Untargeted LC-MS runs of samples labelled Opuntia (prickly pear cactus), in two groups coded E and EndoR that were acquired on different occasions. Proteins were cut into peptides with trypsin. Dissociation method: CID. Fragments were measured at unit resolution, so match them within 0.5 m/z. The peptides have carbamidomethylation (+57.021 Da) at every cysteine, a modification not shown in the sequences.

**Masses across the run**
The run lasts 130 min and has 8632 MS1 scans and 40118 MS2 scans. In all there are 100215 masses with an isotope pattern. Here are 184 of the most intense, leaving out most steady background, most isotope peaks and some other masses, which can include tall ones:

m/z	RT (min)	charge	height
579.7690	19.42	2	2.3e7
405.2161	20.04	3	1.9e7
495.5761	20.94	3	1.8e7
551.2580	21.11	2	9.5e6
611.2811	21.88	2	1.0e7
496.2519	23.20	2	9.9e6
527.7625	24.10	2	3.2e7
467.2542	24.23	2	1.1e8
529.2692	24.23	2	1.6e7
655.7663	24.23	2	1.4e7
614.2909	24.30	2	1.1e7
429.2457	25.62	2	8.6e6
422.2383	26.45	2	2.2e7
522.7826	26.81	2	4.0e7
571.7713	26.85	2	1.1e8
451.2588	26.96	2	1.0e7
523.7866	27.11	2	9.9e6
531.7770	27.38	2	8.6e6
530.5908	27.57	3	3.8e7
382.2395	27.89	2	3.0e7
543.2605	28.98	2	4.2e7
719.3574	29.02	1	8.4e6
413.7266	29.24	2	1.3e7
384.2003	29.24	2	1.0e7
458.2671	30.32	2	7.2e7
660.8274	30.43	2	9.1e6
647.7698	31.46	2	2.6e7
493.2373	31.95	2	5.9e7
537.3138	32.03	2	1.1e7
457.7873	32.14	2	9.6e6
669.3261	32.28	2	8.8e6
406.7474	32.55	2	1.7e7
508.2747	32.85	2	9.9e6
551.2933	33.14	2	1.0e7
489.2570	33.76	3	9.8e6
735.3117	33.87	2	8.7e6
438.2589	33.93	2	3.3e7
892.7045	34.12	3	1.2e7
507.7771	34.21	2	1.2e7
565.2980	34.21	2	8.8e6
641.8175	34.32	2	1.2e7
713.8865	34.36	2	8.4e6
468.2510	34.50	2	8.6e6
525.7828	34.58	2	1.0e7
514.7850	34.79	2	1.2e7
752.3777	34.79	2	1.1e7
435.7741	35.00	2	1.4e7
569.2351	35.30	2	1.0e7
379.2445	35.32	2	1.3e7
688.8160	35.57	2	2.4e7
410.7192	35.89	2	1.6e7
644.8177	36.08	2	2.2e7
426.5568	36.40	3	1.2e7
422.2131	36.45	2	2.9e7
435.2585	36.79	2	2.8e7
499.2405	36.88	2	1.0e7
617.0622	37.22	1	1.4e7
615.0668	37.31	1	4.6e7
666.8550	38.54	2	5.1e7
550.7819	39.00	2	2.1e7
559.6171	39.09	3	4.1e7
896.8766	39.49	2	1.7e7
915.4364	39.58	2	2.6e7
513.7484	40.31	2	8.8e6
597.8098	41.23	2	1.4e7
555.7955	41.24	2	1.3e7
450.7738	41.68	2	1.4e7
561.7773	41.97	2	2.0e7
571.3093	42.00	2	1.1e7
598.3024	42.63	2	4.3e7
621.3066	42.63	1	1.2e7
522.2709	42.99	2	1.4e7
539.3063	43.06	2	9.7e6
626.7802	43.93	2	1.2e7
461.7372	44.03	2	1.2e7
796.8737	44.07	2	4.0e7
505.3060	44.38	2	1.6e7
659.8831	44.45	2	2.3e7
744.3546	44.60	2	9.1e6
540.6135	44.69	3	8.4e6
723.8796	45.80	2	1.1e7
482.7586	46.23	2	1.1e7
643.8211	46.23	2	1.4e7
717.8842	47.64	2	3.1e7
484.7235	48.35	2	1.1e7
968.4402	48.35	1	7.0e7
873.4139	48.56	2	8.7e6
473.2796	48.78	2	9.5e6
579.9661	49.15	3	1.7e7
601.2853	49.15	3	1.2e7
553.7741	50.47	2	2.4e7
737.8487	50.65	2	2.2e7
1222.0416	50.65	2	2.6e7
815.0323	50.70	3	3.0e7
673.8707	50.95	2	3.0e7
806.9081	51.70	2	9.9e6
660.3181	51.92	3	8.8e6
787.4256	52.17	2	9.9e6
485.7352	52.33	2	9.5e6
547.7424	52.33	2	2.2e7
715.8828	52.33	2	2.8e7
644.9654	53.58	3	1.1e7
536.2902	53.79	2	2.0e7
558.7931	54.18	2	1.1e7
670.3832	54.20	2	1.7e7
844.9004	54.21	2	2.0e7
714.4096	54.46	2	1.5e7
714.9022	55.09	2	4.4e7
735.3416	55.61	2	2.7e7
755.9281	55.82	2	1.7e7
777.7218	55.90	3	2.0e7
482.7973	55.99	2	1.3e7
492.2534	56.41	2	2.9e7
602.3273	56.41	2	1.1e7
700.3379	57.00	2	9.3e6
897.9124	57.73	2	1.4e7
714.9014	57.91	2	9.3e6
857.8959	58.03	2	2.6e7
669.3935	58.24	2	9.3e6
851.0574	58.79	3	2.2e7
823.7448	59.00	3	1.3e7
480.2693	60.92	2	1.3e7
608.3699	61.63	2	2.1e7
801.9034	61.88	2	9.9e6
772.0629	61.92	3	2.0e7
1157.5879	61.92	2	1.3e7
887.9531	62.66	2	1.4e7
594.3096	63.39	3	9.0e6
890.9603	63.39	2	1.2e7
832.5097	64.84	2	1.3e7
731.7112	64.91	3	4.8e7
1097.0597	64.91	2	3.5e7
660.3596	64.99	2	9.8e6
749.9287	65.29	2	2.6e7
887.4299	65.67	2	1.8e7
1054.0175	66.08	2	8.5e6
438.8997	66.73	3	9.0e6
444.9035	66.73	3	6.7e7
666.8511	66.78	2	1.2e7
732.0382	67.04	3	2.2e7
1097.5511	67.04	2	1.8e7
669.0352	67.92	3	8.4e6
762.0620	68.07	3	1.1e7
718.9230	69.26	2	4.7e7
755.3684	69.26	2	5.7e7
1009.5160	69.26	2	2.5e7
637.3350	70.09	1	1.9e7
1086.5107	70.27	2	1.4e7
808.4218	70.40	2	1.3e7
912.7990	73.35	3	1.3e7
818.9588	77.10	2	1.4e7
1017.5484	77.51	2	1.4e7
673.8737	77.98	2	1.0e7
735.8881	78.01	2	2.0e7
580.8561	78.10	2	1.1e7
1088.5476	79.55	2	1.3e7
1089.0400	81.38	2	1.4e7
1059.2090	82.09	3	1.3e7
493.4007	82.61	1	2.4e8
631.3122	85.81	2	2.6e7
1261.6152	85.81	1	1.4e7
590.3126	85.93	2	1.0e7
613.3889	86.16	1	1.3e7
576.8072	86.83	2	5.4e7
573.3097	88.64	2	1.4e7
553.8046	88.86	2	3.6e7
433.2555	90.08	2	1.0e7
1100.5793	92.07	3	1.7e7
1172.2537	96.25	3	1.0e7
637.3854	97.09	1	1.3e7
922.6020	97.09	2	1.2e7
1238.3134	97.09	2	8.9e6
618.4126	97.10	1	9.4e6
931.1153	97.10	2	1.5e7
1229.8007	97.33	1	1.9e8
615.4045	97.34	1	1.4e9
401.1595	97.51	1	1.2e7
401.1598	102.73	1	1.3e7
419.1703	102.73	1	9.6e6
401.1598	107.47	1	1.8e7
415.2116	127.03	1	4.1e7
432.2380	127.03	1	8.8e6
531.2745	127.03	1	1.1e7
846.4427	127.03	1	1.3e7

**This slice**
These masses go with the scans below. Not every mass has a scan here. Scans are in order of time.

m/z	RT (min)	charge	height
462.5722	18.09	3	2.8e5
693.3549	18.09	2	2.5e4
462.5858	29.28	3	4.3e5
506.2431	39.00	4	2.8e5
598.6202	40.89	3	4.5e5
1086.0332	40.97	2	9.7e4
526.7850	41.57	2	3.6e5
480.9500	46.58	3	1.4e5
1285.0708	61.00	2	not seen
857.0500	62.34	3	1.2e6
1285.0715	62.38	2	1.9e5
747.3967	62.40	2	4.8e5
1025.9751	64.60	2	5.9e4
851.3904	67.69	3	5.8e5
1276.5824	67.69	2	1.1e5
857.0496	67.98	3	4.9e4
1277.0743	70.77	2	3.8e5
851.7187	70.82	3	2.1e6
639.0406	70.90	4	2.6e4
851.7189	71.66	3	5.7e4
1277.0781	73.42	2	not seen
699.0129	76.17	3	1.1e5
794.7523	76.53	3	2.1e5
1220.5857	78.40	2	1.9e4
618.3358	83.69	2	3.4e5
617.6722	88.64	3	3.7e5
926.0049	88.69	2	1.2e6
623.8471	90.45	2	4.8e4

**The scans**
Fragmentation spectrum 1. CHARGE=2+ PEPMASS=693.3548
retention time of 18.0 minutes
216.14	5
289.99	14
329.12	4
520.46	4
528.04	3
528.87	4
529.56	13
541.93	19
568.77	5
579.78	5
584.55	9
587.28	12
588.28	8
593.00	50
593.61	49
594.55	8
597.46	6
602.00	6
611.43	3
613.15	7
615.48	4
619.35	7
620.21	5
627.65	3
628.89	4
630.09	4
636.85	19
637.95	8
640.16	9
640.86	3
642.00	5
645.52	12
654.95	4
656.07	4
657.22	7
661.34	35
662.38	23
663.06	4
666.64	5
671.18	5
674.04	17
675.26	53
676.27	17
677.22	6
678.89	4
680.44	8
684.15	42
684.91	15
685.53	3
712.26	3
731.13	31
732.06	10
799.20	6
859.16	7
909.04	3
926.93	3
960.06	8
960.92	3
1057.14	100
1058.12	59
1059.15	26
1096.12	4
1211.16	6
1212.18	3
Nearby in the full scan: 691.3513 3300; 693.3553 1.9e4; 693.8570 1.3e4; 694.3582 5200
Proposed sequence: ISKPTQGSPAEDR
Match confidence: secure
Runners-up: nothing close
Explained peaks: 289.99 y2, 329.12 b3, 529.56 y10++, 587.28 y5, 593.00 y11++, 636.85 y12++, 657.22 y6-NH3, 674.04 y6, 684.15 prec-H2O++, 712.26 b7, 731.13 y7, 732.06 y7 isotope, 799.20 b8, 859.16 y8, 960.06 y9, 960.92 y9 isotope, 1057.14 y10, 1058.12 y10 isotope

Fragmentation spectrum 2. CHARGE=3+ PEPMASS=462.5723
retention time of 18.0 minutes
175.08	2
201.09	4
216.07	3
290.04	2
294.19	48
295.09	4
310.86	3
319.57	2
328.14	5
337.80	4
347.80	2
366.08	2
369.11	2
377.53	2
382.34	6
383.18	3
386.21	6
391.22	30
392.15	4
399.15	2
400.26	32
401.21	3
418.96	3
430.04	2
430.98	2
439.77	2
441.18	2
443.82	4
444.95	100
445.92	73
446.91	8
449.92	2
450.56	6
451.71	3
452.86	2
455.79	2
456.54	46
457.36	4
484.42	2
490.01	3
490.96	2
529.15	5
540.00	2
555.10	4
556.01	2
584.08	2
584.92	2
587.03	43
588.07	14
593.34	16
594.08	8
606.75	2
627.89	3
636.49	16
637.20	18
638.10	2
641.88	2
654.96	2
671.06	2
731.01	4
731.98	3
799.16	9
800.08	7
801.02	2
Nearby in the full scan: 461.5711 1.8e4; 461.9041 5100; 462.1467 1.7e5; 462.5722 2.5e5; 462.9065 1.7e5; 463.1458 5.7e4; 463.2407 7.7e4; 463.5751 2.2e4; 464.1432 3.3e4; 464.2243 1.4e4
Same neutral mass as scan 1, in a different charge state and at about the same time. Shared peaks include that scan's b8, y2, y5, y7, y10++, y11++ and y12++.
Proposed sequence: ISKPTQGSPAEDR
Match confidence: secure
Runners-up: nothing close
Explained peaks: 290.04 y2, 294.19 y5++, 328.14 b6++, 366.08 y7++, 391.22 b8-H2O++, 400.26 b8++, 418.96 y3, 430.04 y8++, 456.54 prec-H2O+++, 490.01 y4, 529.15 y10++, 587.03 y5, 588.07 y5 isotope, 593.34 y11++, 636.49 y12++, 731.01 y7, 799.16 b8

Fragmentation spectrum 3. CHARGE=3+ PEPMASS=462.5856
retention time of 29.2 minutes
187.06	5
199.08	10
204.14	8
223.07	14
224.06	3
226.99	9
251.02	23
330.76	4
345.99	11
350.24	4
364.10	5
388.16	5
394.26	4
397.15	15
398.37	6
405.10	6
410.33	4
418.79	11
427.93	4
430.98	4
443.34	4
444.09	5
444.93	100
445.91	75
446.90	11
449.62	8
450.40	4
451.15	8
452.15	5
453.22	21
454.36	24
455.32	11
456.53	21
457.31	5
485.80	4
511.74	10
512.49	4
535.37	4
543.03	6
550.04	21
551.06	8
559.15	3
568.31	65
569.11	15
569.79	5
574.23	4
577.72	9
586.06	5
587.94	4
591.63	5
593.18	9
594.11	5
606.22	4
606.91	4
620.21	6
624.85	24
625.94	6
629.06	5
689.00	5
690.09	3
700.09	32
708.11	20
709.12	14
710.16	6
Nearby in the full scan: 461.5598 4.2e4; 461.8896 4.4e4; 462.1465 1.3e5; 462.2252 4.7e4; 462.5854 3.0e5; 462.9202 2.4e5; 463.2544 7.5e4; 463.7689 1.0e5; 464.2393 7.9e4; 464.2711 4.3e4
Proposed sequence: HIIGEKDEFIGK
Match confidence: secure
Runners-up: nothing close
Explained peaks: 204.14 y2, 223.07 a2, 226.99 b6+++, 251.02 b2, 364.10 b3, 397.15 b7++, 418.79 y7++, 456.53 prec-H2O+++, 511.74 y9++, 550.04 b5, 551.06 b5 isotope, 568.31 y10++, 593.18 y5, 624.85 y11++, 708.11 y6

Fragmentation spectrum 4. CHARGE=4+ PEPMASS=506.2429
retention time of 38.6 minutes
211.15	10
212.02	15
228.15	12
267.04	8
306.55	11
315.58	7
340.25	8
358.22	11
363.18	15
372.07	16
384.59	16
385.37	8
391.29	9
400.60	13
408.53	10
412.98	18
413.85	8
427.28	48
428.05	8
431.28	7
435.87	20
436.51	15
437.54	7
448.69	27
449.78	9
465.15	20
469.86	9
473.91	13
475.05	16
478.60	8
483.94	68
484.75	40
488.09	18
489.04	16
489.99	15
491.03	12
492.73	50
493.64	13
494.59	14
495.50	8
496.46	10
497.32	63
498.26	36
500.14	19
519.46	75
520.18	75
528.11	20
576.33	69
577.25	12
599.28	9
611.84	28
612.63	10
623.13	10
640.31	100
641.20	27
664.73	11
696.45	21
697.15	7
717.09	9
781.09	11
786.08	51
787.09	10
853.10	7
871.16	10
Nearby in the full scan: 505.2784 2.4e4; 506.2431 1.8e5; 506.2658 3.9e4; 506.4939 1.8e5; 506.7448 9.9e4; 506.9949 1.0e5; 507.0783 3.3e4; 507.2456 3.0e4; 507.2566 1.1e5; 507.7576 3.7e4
Proposed sequence: EHM[Oxidation]SELGALAAAGFAHHEK
Match confidence: secure
Runners-up: nothing close
Explained peaks: 267.04 b2, 315.58 b5++, 483.94 b9-H2O++ or y9++, 492.73 b9++, 520.18 y10++, 576.33 y11++, 599.28 b12++, 611.84 y12++, 640.31 y13++, 697.15 y14++

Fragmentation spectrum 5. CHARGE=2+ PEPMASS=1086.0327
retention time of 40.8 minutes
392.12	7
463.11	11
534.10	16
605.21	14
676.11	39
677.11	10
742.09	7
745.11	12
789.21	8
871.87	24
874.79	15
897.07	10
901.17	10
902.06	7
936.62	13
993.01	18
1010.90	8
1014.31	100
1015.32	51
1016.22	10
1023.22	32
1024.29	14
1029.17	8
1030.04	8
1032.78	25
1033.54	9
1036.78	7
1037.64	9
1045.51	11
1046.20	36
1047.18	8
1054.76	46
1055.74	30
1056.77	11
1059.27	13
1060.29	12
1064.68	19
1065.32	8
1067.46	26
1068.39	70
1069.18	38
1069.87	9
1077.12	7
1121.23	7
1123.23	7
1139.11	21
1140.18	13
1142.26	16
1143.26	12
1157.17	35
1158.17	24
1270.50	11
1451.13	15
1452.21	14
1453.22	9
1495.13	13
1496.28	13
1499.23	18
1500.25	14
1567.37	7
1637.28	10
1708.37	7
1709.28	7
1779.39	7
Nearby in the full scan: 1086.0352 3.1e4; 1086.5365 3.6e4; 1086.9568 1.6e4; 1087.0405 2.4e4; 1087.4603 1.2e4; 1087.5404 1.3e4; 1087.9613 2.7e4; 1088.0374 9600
Proposed sequence: VSIEGGEGGDQQPQIAAAATSGK
Match confidence: secure
Runners-up: nothing close
Explained peaks: 392.12 y4, 463.11 y5, 534.10 y6, 605.21 y7, 676.11 y8, 677.11 y8 isotope, 789.21 y9, 871.87 y19++, 901.17 b10, 902.06 b10 isotope, 936.62 y20++, 993.01 y21++, 1014.31 y11, 1015.32 y11 isotope, 1029.17 b11, 1036.78 y22++, 1142.26 y12, 1143.26 y12 isotope, 1157.17 b12, 1158.17 b12 isotope, 1270.50 y13, 1708.37 b18, 1709.28 b18 isotope, 1779.39 b19

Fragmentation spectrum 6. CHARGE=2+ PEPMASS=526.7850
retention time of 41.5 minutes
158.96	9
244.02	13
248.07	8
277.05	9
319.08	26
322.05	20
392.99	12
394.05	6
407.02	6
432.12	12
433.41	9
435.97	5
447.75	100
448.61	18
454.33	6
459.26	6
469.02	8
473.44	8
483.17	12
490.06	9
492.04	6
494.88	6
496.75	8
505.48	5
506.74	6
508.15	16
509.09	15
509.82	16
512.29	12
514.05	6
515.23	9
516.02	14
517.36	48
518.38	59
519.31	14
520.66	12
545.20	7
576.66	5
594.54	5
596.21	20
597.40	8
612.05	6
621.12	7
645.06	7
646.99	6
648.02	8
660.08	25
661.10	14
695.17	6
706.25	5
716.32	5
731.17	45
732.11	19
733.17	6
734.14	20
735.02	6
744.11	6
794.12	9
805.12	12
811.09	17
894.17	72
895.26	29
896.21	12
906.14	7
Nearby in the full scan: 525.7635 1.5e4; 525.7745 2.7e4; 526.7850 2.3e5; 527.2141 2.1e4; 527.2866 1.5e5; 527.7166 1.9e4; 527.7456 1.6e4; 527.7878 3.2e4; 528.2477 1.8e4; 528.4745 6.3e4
Proposed sequence: SAYADLIATK
Match confidence: secure
Runners-up: nothing close
Explained peaks: 158.96 b2, 248.07 y2, 319.08 y3, 322.05 b3, 392.99 b4, 432.12 y4, 447.75 y8++, 483.17 y9++, 490.06 b5-H2O, 508.15 b5, 517.36 prec-H2O++, 545.20 y5, 621.12 b6, 660.08 y6, 661.10 y6 isotope, 706.25 a7, 716.32 b7-H2O, 731.17 y7, 732.11 y7 isotope, 734.14 b7, 735.02 b7 isotope, 805.12 b8, 894.17 y8, 895.26 y8 isotope, 906.14 b9

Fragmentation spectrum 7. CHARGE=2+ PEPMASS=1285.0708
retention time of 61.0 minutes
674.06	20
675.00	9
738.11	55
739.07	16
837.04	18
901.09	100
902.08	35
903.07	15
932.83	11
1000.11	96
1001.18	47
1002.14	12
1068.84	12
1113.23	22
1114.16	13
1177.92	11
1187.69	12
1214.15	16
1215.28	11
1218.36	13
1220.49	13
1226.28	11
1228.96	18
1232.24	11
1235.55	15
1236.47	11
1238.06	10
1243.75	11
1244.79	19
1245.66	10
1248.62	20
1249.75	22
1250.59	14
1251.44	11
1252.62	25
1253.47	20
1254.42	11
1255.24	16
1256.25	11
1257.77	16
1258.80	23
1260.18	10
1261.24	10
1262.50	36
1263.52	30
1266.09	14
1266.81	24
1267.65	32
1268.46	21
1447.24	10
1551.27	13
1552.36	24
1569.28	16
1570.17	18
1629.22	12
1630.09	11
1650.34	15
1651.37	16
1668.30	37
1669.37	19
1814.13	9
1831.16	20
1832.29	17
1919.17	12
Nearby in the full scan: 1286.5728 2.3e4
Proposed sequence: FATFIASSN[Deamidated]GNDETIVYGM[Oxidation]AQCR
Match confidence: uncertain
Runners-up: nothing close
Explained peaks: 738.11 y6 or b7, 901.09 y7, 902.08 y7 isotope, 1000.11 y8, 1001.18 y8 isotope, 1113.23 y9, 1114.16 y9 isotope, 1226.28 b12, 1552.36 b15-NH3

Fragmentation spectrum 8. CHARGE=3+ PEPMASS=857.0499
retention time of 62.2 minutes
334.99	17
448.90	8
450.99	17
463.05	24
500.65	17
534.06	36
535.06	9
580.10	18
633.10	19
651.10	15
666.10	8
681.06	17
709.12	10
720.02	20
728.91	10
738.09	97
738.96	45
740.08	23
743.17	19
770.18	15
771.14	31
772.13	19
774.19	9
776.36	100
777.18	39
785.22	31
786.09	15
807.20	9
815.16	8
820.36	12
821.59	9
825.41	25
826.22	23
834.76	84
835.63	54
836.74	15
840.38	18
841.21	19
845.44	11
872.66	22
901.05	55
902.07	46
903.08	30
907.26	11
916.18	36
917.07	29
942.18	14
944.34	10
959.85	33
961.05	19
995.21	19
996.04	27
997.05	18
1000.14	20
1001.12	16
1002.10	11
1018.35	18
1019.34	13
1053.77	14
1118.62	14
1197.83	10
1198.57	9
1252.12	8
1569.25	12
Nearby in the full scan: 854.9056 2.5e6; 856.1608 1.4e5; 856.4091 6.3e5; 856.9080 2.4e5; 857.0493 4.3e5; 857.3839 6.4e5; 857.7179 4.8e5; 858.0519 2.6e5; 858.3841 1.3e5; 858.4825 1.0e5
Proposed sequence: FATFIASSN[Deamidated]GNDETIVYGM[Oxidation]AQCR
Match confidence: probable
Runners-up: FATFIASSNGN[Deamidated]DETIVYGM[Oxidation]AQCR [outside chance]
Explained peaks (best match): 334.99 y2, 448.90 b4-H2O, 450.99 y7++, 463.05 y3, 500.65 y8++, 534.06 y4, 535.06 y4 isotope, 580.10 b5, 633.10 b6-H2O, 651.10 b6, 681.06 y5, 728.91 b14++, 738.09 y6, 738.96 y6 isotope, 776.36 b15-H2O++, 785.22 b15++, 807.20 b8-H2O, 815.16 y14++, 825.41 b8, 834.76 b16++, 872.66 y15++, 901.05 y7, 907.26 b17-H2O++ or y16-H2O++, 916.18 y16++ or b17++, 959.85 y17++, 995.21 y18++, 1000.14 y8, 1001.12 y8 isotope, 1018.35 b19++, 1053.77 b20++, 1197.83 b22++

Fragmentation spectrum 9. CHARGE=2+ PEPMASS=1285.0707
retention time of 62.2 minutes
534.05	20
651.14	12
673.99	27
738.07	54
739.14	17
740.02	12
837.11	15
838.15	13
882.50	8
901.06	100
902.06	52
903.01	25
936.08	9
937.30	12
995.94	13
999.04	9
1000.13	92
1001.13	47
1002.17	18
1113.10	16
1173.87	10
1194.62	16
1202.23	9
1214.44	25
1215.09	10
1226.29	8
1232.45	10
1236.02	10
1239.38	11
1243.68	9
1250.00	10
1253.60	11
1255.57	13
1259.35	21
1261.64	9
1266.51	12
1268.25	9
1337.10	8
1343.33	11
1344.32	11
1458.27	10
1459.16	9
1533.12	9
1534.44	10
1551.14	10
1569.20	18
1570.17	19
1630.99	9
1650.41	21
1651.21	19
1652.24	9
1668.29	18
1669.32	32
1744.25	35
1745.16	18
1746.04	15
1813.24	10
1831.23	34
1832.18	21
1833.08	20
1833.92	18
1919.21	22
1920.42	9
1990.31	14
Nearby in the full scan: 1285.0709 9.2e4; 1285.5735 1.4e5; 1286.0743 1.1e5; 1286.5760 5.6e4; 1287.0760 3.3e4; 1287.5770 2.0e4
The same neutral mass as scan 8, at another charge and at about the same time. The peaks in common include that scan's b6, y4, y7 and y8.
Proposed sequence: FATFIASSN[Deamidated]GNDETIVYGM[Oxidation]AQCR
Match confidence: uncertain
Runners-up: FATFIASSNGN[Deamidated]DETIVYGM[Oxidation]AQCR [uncertain]
Explained peaks (best match): 534.05 y4, 651.14 b6, 738.07 y6 or b7, 901.06 y7, 902.06 y7 isotope, 1000.13 y8, 1001.13 y8 isotope, 1113.10 y9, 1214.44 y10, 1226.29 b12, 1343.33 y11, 1344.32 y11 isotope, 1458.27 y12, 1459.16 y12 isotope, 1744.25 y15, 1745.16 y15 isotope

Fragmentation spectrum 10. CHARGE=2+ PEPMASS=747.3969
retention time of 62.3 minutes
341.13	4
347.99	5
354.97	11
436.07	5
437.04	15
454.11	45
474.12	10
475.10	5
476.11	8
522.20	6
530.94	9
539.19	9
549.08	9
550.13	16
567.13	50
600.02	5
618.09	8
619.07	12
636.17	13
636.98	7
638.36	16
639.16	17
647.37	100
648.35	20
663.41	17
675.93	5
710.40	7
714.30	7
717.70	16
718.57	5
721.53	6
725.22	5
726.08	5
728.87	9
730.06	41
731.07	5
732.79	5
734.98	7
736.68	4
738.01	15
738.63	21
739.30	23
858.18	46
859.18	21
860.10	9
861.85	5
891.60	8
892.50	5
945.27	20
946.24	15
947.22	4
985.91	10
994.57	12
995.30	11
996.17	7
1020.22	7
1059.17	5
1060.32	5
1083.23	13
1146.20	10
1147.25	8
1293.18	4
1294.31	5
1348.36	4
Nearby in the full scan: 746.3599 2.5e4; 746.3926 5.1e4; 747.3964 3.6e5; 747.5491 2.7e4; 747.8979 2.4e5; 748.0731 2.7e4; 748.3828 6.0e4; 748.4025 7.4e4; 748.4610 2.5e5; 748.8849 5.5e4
Proposed sequence: SIFSNSPSSLDVLK
Match confidence: probable
Runners-up: nothing close
Explained peaks: 341.13 y3-H2O, 347.99 b3, 474.12 y4, 530.94 b5-H2O, 549.08 b5, 618.09 b6-H2O, 619.07 b6-NH3, 636.17 b6, 636.98 b6 isotope, 647.37 y12++, 738.01 prec-H2O++, 858.18 y8, 859.18 y8 isotope, 945.27 y9, 946.24 y9 isotope, 1020.22 b10, 1059.17 y10, 1146.20 y11, 1147.25 y11 isotope

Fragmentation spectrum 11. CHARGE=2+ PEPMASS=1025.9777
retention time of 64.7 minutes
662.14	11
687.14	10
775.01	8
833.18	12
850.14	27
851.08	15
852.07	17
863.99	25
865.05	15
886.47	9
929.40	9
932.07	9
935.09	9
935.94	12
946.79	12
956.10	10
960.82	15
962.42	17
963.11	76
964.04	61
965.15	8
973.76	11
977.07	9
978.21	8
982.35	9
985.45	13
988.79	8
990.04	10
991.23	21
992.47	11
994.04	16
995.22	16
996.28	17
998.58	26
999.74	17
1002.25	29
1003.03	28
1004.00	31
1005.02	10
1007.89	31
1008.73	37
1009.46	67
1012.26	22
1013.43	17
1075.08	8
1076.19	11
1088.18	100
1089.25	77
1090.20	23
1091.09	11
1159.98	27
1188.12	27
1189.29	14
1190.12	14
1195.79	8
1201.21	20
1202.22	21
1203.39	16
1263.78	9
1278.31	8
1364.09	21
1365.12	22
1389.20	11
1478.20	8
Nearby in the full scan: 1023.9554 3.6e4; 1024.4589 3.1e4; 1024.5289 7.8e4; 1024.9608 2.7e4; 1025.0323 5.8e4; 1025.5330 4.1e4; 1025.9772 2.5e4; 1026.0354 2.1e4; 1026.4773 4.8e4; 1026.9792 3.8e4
Proposed sequence: GEEEEIYLPDTIDVADSR
Match confidence: probable
Runners-up: nothing close
Explained peaks: 662.14 y6, 687.14 b6, 775.01 y7, 850.14 b7, 851.08 b7 isotope, 963.11 b8, 991.23 y9, 1088.18 y10, 1089.25 y10 isotope, 1201.21 y11

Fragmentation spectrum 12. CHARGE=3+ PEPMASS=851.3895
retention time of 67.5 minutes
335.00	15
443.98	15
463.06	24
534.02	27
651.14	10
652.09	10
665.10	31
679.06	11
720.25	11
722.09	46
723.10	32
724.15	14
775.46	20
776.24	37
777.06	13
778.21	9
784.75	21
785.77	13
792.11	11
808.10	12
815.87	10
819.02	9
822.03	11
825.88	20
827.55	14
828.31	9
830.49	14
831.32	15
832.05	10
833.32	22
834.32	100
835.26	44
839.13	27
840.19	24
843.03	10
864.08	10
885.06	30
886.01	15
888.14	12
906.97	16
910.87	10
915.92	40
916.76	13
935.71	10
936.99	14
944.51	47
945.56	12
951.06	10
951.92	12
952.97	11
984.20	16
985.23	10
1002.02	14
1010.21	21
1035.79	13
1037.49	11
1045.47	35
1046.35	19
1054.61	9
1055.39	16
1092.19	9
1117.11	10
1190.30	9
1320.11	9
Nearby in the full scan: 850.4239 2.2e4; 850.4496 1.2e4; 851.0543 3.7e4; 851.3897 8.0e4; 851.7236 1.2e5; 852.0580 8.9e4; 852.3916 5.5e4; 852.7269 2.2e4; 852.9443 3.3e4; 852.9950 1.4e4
Compared with scan 8, the neutral mass is about 16.98 Da lighter. Shared peaks include scan 8's b6, b15++, b16++, y2, y3 and y4. Shifted by that mass, divided by the ion's charge: that scan's b20++ to 1045.47.
Proposed sequence: FATFIASSNGNDETIVYGMAQCR
Match confidence: probable
Runners-up: nothing close
Explained peaks: 335.00 y2, 463.06 y3, 534.02 y4, 651.14 b6, 665.10 y5, 722.09 y6, 784.75 b15++, 834.32 b16++, 885.06 y7, 886.01 y7 isotope, 915.92 b17++, 944.51 b18++, 984.20 y8, 985.23 y8 isotope, 1045.47 b20++, 1117.11 y20++

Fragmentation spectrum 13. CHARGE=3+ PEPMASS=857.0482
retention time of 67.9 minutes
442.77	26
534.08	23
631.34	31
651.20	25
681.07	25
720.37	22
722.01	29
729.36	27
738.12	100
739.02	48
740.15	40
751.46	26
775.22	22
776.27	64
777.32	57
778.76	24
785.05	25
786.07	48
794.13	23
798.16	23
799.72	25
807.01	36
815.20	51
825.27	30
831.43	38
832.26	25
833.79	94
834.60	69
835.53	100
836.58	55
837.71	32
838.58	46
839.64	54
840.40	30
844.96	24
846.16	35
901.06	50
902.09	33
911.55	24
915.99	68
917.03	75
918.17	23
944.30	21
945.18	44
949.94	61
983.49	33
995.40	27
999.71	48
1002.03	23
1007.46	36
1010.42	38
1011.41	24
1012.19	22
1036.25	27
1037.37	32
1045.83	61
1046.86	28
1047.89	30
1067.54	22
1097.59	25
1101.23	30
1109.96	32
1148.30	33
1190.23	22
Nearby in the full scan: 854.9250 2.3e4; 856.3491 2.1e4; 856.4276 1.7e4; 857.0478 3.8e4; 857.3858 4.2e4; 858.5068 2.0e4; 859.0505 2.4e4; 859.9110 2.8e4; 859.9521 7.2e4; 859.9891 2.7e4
Same precursor as scan 8, but 6 min later. Shared peaks include that scan's b8, b15++, y4, y5, y6, y7, y14++ and y18++.
Proposed sequence: FATFIASSN[Deamidated]GNDETIVYGM[Oxidation]AQCR
Match confidence: uncertain
Runners-up: nothing close
Explained peaks: 534.08 y4, 651.20 b6, 681.07 y5, 738.12 y6, 739.02 y6 isotope, 785.05 b15++, 815.20 y14++, 825.27 b8, 901.06 y7, 902.09 y7 isotope, 915.99 y16++ or b17++, 945.18 b18++, 995.40 y18++

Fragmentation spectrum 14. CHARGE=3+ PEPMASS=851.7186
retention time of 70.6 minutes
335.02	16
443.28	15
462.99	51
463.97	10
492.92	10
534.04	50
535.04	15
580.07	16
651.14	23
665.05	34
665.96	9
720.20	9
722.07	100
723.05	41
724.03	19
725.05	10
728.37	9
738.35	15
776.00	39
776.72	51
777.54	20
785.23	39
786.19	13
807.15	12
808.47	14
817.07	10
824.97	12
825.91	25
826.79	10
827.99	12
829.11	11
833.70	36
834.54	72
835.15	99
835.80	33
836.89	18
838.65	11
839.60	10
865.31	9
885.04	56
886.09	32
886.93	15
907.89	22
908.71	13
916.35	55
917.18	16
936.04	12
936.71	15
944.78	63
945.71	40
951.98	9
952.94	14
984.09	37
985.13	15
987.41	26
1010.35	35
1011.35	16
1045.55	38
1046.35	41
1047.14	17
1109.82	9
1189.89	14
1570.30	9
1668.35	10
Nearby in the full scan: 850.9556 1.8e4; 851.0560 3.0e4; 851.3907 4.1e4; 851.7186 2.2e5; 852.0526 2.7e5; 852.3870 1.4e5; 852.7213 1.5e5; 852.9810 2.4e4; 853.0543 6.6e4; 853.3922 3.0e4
Relative to scan 12, this peptide measures about 0.99 Da heavier. The peaks in common include scan 12's b18++, y2, y3, y4, y5, y6, y7 and y8.
Proposed sequence: FATFIASSN[Deamidated]GNDETIVYGMAQCR
Match confidence: probable
Runners-up: FATFIASSNGN[Deamidated]DETIVYGMAQCR [outside chance]
Explained peaks (best match): 335.02 y2, 443.28 y7++, 462.99 y3, 463.97 y3 isotope, 534.04 y4, 535.04 y4 isotope, 580.07 b5, 651.14 b6, 665.05 y5, 665.96 y5 isotope, 720.20 b7-H2O, 722.07 y6, 723.05 y6 isotope, 785.23 b15++, 807.15 y14++ or b8-H2O, 825.91 b16-H2O++, 835.15 b16++, 865.31 y15++, 885.04 y7, 886.09 y7 isotope, 916.35 b17++, 944.78 b18++, 951.98 y17++, 984.09 y8, 985.13 y8 isotope, 987.41 y18++, 1010.35 b19++, 1046.35 b20++, 1109.82 b21++, 1189.89 b22++

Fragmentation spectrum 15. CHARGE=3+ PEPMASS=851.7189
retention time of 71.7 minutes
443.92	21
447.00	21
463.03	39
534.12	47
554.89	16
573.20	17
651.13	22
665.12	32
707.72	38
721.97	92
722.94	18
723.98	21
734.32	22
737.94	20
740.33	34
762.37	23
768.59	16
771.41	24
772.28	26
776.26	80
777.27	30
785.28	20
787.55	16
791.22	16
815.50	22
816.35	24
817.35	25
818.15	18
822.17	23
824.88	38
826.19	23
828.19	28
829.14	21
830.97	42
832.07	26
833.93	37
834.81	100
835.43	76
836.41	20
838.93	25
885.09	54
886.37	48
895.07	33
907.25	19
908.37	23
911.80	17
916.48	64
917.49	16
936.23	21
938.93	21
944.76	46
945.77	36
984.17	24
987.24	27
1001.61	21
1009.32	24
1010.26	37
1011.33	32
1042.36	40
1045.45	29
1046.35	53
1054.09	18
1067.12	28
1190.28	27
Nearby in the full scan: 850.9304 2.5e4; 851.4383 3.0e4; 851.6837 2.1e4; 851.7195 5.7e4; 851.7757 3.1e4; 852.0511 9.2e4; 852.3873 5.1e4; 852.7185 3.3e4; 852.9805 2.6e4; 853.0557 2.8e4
The same precursor as scan 14. Shared peaks include scan 14's b19++, b20++, y3, y4, y5, y7, y8 and y18++.
Proposed sequence: FATFIASSN[Deamidated]GNDETIVYGMAQCR
Match confidence: uncertain
Runners-up: FATFIASSNGN[Deamidated]DETIVYGMAQCR [outside chance]
Explained peaks (best match): 463.03 y3, 534.12 y4, 651.13 b6, 665.12 y5, 721.97 y12++, 776.26 b15-H2O++, 785.28 b15++, 834.81 b16++, 885.09 y7, 907.25 b17-H2O++, 908.37 y16++, 916.48 b17++, 944.76 b18++, 984.17 y8, 987.24 y18++, 1010.26 b19++, 1046.35 b20++

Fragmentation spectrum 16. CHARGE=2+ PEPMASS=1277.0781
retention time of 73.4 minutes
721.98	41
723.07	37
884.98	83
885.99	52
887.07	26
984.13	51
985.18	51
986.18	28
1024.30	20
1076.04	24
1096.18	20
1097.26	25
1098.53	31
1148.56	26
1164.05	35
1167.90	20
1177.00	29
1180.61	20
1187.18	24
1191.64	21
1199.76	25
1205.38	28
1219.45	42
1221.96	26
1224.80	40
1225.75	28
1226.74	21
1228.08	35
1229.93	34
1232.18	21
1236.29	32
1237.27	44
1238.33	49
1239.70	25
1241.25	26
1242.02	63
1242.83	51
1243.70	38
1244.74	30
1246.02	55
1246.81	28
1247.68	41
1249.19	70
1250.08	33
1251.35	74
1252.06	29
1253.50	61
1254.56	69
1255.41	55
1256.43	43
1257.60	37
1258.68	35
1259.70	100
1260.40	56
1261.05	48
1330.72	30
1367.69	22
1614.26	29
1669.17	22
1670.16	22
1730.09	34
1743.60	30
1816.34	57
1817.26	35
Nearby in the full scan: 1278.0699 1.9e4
Proposed sequence: FATFIASSN[Deamidated]GNDETIVYGMAQCR
Match confidence: outside chance
Runners-up: FATFIASSNGNDETIVYGMAQ[Deamidated]CR [outside chance]; FATFIASSNGN[Deamidated]DETIVYGMAQCR [outside chance]
Explained peaks (best match): 721.98 y6, 884.98 y7, 885.99 y7 isotope, 984.13 y8, 1097.26 y9, 1167.90 y21++

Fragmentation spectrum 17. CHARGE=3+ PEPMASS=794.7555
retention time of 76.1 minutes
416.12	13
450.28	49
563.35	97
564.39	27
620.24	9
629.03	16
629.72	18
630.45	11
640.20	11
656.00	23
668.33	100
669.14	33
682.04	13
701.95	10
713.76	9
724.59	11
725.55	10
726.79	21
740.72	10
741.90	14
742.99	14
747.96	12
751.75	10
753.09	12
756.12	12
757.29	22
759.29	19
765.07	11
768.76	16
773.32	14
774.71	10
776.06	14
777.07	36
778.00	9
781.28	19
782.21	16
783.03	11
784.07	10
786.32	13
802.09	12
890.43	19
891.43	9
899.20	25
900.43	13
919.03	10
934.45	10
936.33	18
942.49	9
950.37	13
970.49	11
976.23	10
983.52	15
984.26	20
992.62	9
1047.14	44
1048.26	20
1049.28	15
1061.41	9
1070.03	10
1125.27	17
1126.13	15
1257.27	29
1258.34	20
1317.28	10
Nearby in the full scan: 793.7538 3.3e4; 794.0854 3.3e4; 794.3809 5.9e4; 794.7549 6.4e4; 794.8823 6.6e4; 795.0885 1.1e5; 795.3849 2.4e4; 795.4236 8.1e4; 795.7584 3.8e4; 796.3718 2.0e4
Proposed sequence: DQPELHTLLPLPEPCIIPGSR
Match confidence: secure
Runners-up: nothing close
Explained peaks: 416.12 y4, 450.28 y8++, 563.35 y10++, 620.24 b11-H2O++ or y11++, 629.03 b11++, 668.33 y12++, 701.95 b6-H2O, 724.59 y13++, 781.28 y14++, 802.09 y7, 899.20 y8, 1047.14 b9, 1048.26 b9 isotope, 1070.03 y19++, 1125.27 y10, 1126.13 y10 isotope, 1257.27 b11, 1258.34 b11 isotope

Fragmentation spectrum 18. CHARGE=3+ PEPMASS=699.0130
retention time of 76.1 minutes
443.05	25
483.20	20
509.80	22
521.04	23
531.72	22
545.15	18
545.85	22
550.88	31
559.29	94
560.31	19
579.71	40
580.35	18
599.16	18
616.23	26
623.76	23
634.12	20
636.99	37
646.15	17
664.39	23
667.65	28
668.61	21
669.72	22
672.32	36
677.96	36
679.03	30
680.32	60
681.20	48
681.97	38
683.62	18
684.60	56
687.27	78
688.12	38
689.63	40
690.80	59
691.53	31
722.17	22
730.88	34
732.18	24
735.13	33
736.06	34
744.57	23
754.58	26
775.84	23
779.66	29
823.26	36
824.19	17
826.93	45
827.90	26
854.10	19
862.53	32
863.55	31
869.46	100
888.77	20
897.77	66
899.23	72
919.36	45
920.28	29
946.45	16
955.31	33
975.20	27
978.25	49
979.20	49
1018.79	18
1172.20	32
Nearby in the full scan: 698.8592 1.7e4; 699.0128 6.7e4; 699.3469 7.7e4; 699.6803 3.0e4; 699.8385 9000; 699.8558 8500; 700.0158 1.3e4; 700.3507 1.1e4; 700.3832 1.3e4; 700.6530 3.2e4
Proposed sequence: DAANAFQHYVNETLAFGVK
Match confidence: secure
Runners-up: nothing close
Explained peaks: 443.05 b5, 509.80 b9++, 559.29 b10++, 689.63 y12++, 823.26 b15++, 826.93 y14++, 862.53 y15++, 919.36 y16++, 955.31 y17++, 975.20 b18++

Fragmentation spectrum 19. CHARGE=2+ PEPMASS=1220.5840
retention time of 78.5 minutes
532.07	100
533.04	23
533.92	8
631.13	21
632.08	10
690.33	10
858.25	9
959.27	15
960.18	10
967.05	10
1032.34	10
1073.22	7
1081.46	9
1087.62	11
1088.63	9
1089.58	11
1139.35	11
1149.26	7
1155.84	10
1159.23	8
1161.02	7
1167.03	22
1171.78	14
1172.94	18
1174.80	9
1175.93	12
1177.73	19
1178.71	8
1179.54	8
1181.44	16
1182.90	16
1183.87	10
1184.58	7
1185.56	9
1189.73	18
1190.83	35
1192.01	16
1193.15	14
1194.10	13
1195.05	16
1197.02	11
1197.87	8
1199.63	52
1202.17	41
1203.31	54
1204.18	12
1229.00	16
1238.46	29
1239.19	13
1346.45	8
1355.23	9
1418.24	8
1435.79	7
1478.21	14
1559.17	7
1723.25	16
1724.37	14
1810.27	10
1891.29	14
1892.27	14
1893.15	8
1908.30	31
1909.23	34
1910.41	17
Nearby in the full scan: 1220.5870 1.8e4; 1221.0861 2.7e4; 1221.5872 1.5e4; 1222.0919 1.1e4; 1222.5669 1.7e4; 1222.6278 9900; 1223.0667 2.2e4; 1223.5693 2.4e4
Proposed sequence: FDGALNVDMNEFQTNLVPYPR
Match confidence: favoured
Runners-up: nothing close
Explained peaks: 532.07 y4, 533.04 y4 isotope, 631.13 y5, 632.08 y5 isotope, 858.25 y7, 959.27 y8, 960.18 y8 isotope, 1087.62 y9, 1088.63 y9 isotope, 1089.58 y19++, 1346.45 y11-NH3

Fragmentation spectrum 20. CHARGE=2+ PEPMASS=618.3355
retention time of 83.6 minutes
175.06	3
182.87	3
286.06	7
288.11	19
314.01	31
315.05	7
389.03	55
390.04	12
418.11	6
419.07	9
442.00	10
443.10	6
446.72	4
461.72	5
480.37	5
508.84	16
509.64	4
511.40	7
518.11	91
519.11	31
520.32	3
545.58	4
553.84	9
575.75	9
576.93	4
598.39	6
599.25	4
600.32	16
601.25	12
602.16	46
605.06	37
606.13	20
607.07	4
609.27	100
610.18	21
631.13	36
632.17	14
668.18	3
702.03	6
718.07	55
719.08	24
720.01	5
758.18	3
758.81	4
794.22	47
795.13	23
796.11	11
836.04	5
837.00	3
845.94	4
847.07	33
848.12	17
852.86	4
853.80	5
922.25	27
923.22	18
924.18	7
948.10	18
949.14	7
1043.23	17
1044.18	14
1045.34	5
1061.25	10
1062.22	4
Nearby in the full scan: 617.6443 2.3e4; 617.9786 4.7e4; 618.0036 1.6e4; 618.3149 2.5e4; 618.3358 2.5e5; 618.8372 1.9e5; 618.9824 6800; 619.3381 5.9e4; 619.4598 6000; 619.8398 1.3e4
Proposed sequence: [Acetyl]-SALQYLETLR
Match confidence: secure
Runners-up: nothing close
Explained peaks: 182.87 b2-H2O, 286.06 a3, 288.11 y2, 314.01 b3, 389.03 y3, 390.04 y3 isotope, 442.00 b4, 461.72 y7++, 518.11 y4, 519.11 y4 isotope, 553.84 y9++, 605.06 b5, 609.27 prec-H2O++, 631.13 y5, 632.17 y5 isotope, 718.07 b6, 719.08 b6 isotope, 794.22 y6, 795.13 y6 isotope, 847.07 b7, 848.12 b7 isotope, 922.25 y7, 923.22 y7 isotope, 1043.23 b9-H2O, 1044.18 b9-H2O isotope, 1061.25 b9, 1062.22 b9 isotope

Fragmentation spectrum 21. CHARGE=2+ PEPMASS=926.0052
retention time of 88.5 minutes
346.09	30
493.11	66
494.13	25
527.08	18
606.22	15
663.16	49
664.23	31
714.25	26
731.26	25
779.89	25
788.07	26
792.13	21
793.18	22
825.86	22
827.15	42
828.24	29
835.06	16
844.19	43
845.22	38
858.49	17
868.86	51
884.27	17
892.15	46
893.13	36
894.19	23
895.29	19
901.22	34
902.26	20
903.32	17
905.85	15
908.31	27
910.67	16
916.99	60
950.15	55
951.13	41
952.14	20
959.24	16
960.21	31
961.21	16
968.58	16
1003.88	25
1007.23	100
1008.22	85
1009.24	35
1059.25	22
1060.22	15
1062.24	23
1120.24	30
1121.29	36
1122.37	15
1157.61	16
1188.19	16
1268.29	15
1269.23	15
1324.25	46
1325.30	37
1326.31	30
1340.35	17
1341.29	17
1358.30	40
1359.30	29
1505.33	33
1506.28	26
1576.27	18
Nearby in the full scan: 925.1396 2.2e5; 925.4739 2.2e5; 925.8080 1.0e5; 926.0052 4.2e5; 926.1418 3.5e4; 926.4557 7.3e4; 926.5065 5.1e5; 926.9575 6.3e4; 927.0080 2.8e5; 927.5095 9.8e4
Proposed sequence: SNVLLGFLGGTEGLFAQK
Match confidence: secure
Runners-up: nothing close
Explained peaks: 346.09 y3, 493.11 y4, 494.13 y4 isotope, 527.08 b5, 606.22 y5, 663.16 y6, 714.25 b7-NH3, 731.26 b7, 792.13 y7, 827.15 b8-NH3, 844.19 b8, 884.27 b9-NH3, 901.22 b9, 902.26 b9 isotope, 916.99 prec-H2O++, 950.15 y9, 951.13 y9 isotope, 1007.23 y10, 1059.25 b11, 1060.22 b11 isotope, 1120.24 y11, 1188.19 b12, 1324.25 y13, 1325.30 y13 isotope, 1340.35 b14-H2O, 1341.29 b14-H2O isotope, 1358.30 b14, 1359.30 b14 isotope, 1505.33 b15, 1506.28 b15 isotope

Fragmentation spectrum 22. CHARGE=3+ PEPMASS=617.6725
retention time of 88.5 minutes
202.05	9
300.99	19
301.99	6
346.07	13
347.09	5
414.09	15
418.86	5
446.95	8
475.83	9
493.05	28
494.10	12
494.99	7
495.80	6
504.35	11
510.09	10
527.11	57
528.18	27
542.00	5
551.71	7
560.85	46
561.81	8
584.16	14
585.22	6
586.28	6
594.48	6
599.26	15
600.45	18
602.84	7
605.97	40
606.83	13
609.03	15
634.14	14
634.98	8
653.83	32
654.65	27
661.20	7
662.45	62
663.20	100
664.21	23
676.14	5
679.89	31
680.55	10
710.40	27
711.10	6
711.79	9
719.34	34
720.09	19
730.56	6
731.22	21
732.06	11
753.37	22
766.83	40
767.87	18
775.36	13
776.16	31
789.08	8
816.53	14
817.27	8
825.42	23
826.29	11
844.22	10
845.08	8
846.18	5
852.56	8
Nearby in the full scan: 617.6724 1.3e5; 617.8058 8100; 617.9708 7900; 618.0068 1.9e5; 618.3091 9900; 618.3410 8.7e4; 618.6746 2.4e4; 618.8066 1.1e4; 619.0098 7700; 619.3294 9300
Same neutral mass as scan 21, at another charge and at about the same time. Shared peaks include that scan's b5, b7, y3, y4 and y6.
Proposed sequence: SNVLLGFLGGTEGLFAQK
Match confidence: secure
Runners-up: nothing close
Explained peaks: 202.05 b2, 300.99 b3, 346.07 y3, 414.09 b4, 475.83 y9++, 493.05 y4, 494.10 y4 isotope, 504.35 y10++, 510.09 b5-NH3, 527.11 b5, 551.71 y11-H2O++, 560.85 y11++, 584.16 b6, 585.22 b6 isotope, 634.14 y12++, 662.45 y13++, 663.20 y6, 664.21 y6 isotope, 679.89 b14++, 719.34 y14++, 731.22 b7, 732.06 b7 isotope, 753.37 b15++, 776.16 y15++, 789.08 b16++, 825.42 y16++

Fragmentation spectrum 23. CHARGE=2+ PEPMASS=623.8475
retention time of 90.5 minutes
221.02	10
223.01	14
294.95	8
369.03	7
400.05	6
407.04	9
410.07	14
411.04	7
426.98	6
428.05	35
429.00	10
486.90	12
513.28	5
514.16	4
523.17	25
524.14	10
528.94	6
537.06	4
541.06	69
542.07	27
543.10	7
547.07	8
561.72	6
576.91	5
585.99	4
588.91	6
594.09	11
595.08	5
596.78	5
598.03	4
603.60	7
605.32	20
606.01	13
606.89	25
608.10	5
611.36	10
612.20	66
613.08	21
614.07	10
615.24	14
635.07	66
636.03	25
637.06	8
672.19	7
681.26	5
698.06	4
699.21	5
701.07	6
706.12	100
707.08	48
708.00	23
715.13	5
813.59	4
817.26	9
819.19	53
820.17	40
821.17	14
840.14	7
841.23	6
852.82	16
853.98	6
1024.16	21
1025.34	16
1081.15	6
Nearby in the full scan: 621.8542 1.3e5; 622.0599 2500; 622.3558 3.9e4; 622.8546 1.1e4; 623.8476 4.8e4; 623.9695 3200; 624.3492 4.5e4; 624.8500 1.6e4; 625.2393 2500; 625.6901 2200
Proposed sequence: GSIGIIAPMAIGF
Match confidence: secure
Runners-up: nothing close
Explained peaks: 223.01 y2, 400.05 a5, 407.04 y4, 410.07 b5-H2O, 428.05 b5, 429.00 b5 isotope, 523.17 b6-H2O, 524.14 b6-H2O isotope, 541.06 b6, 542.07 b6 isotope, 594.09 b7-H2O, 595.08 b7-H2O isotope, 612.20 b7, 613.08 b7 isotope, 635.07 y6, 636.03 y6 isotope, 681.26 a8, 706.12 y7, 707.08 y7 isotope, 819.19 y8, 840.14 b9

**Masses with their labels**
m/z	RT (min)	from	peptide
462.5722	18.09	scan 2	ISKPTQGSPAEDR
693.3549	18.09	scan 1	ISKPTQGSPAEDR
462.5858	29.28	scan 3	HIIGEKDEFIGK
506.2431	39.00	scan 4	EHM[Oxidation]SELGALAAAGFAHHEK
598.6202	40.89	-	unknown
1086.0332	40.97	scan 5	VSIEGGEGGDQQPQIAAAATSGK
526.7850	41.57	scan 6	SAYADLIATK
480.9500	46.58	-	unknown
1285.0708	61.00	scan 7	FATFIASSN[Deamidated]GNDETIVYGM[Oxidation]AQCR (uncertain)
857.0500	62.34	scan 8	FATFIASSN[Deamidated]GNDETIVYGM[Oxidation]AQCR (site uncertain)
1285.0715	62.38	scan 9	FATFIASSN[Deamidated]GNDETIVYGM[Oxidation]AQCR (site uncertain)
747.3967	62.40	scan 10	SIFSNSPSSLDVLK
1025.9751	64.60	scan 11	GEEEEIYLPDTIDVADSR
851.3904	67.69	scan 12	FATFIASSNGNDETIVYGMAQCR
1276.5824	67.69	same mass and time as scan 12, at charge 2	FATFIASSNGNDETIVYGMAQCR
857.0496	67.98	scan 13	FATFIASSN[Deamidated]GNDETIVYGM[Oxidation]AQCR (uncertain)
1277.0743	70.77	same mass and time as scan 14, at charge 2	FATFIASSN[Deamidated]GNDETIVYGMAQCR (site uncertain)
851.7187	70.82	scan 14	FATFIASSN[Deamidated]GNDETIVYGMAQCR (site uncertain)
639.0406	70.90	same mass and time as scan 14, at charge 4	FATFIASSN[Deamidated]GNDETIVYGMAQCR (site uncertain)
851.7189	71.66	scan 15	FATFIASSN[Deamidated]GNDETIVYGMAQCR (uncertain)
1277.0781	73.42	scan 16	FATFIASSN[Deamidated]GNDETIVYGMAQCR (only a guess)
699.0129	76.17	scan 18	DAANAFQHYVNETLAFGVK
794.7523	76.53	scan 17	DQPELHTLLPLPEPCIIPGSR
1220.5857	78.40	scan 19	FDGALNVDMNEFQTNLVPYPR (uncertain)
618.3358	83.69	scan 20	[Acetyl]-SALQYLETLR
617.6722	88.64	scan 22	SNVLLGFLGGTEGLFAQK
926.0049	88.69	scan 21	SNVLLGFLGGTEGLFAQK
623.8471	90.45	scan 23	GSIGIIAPMAIGF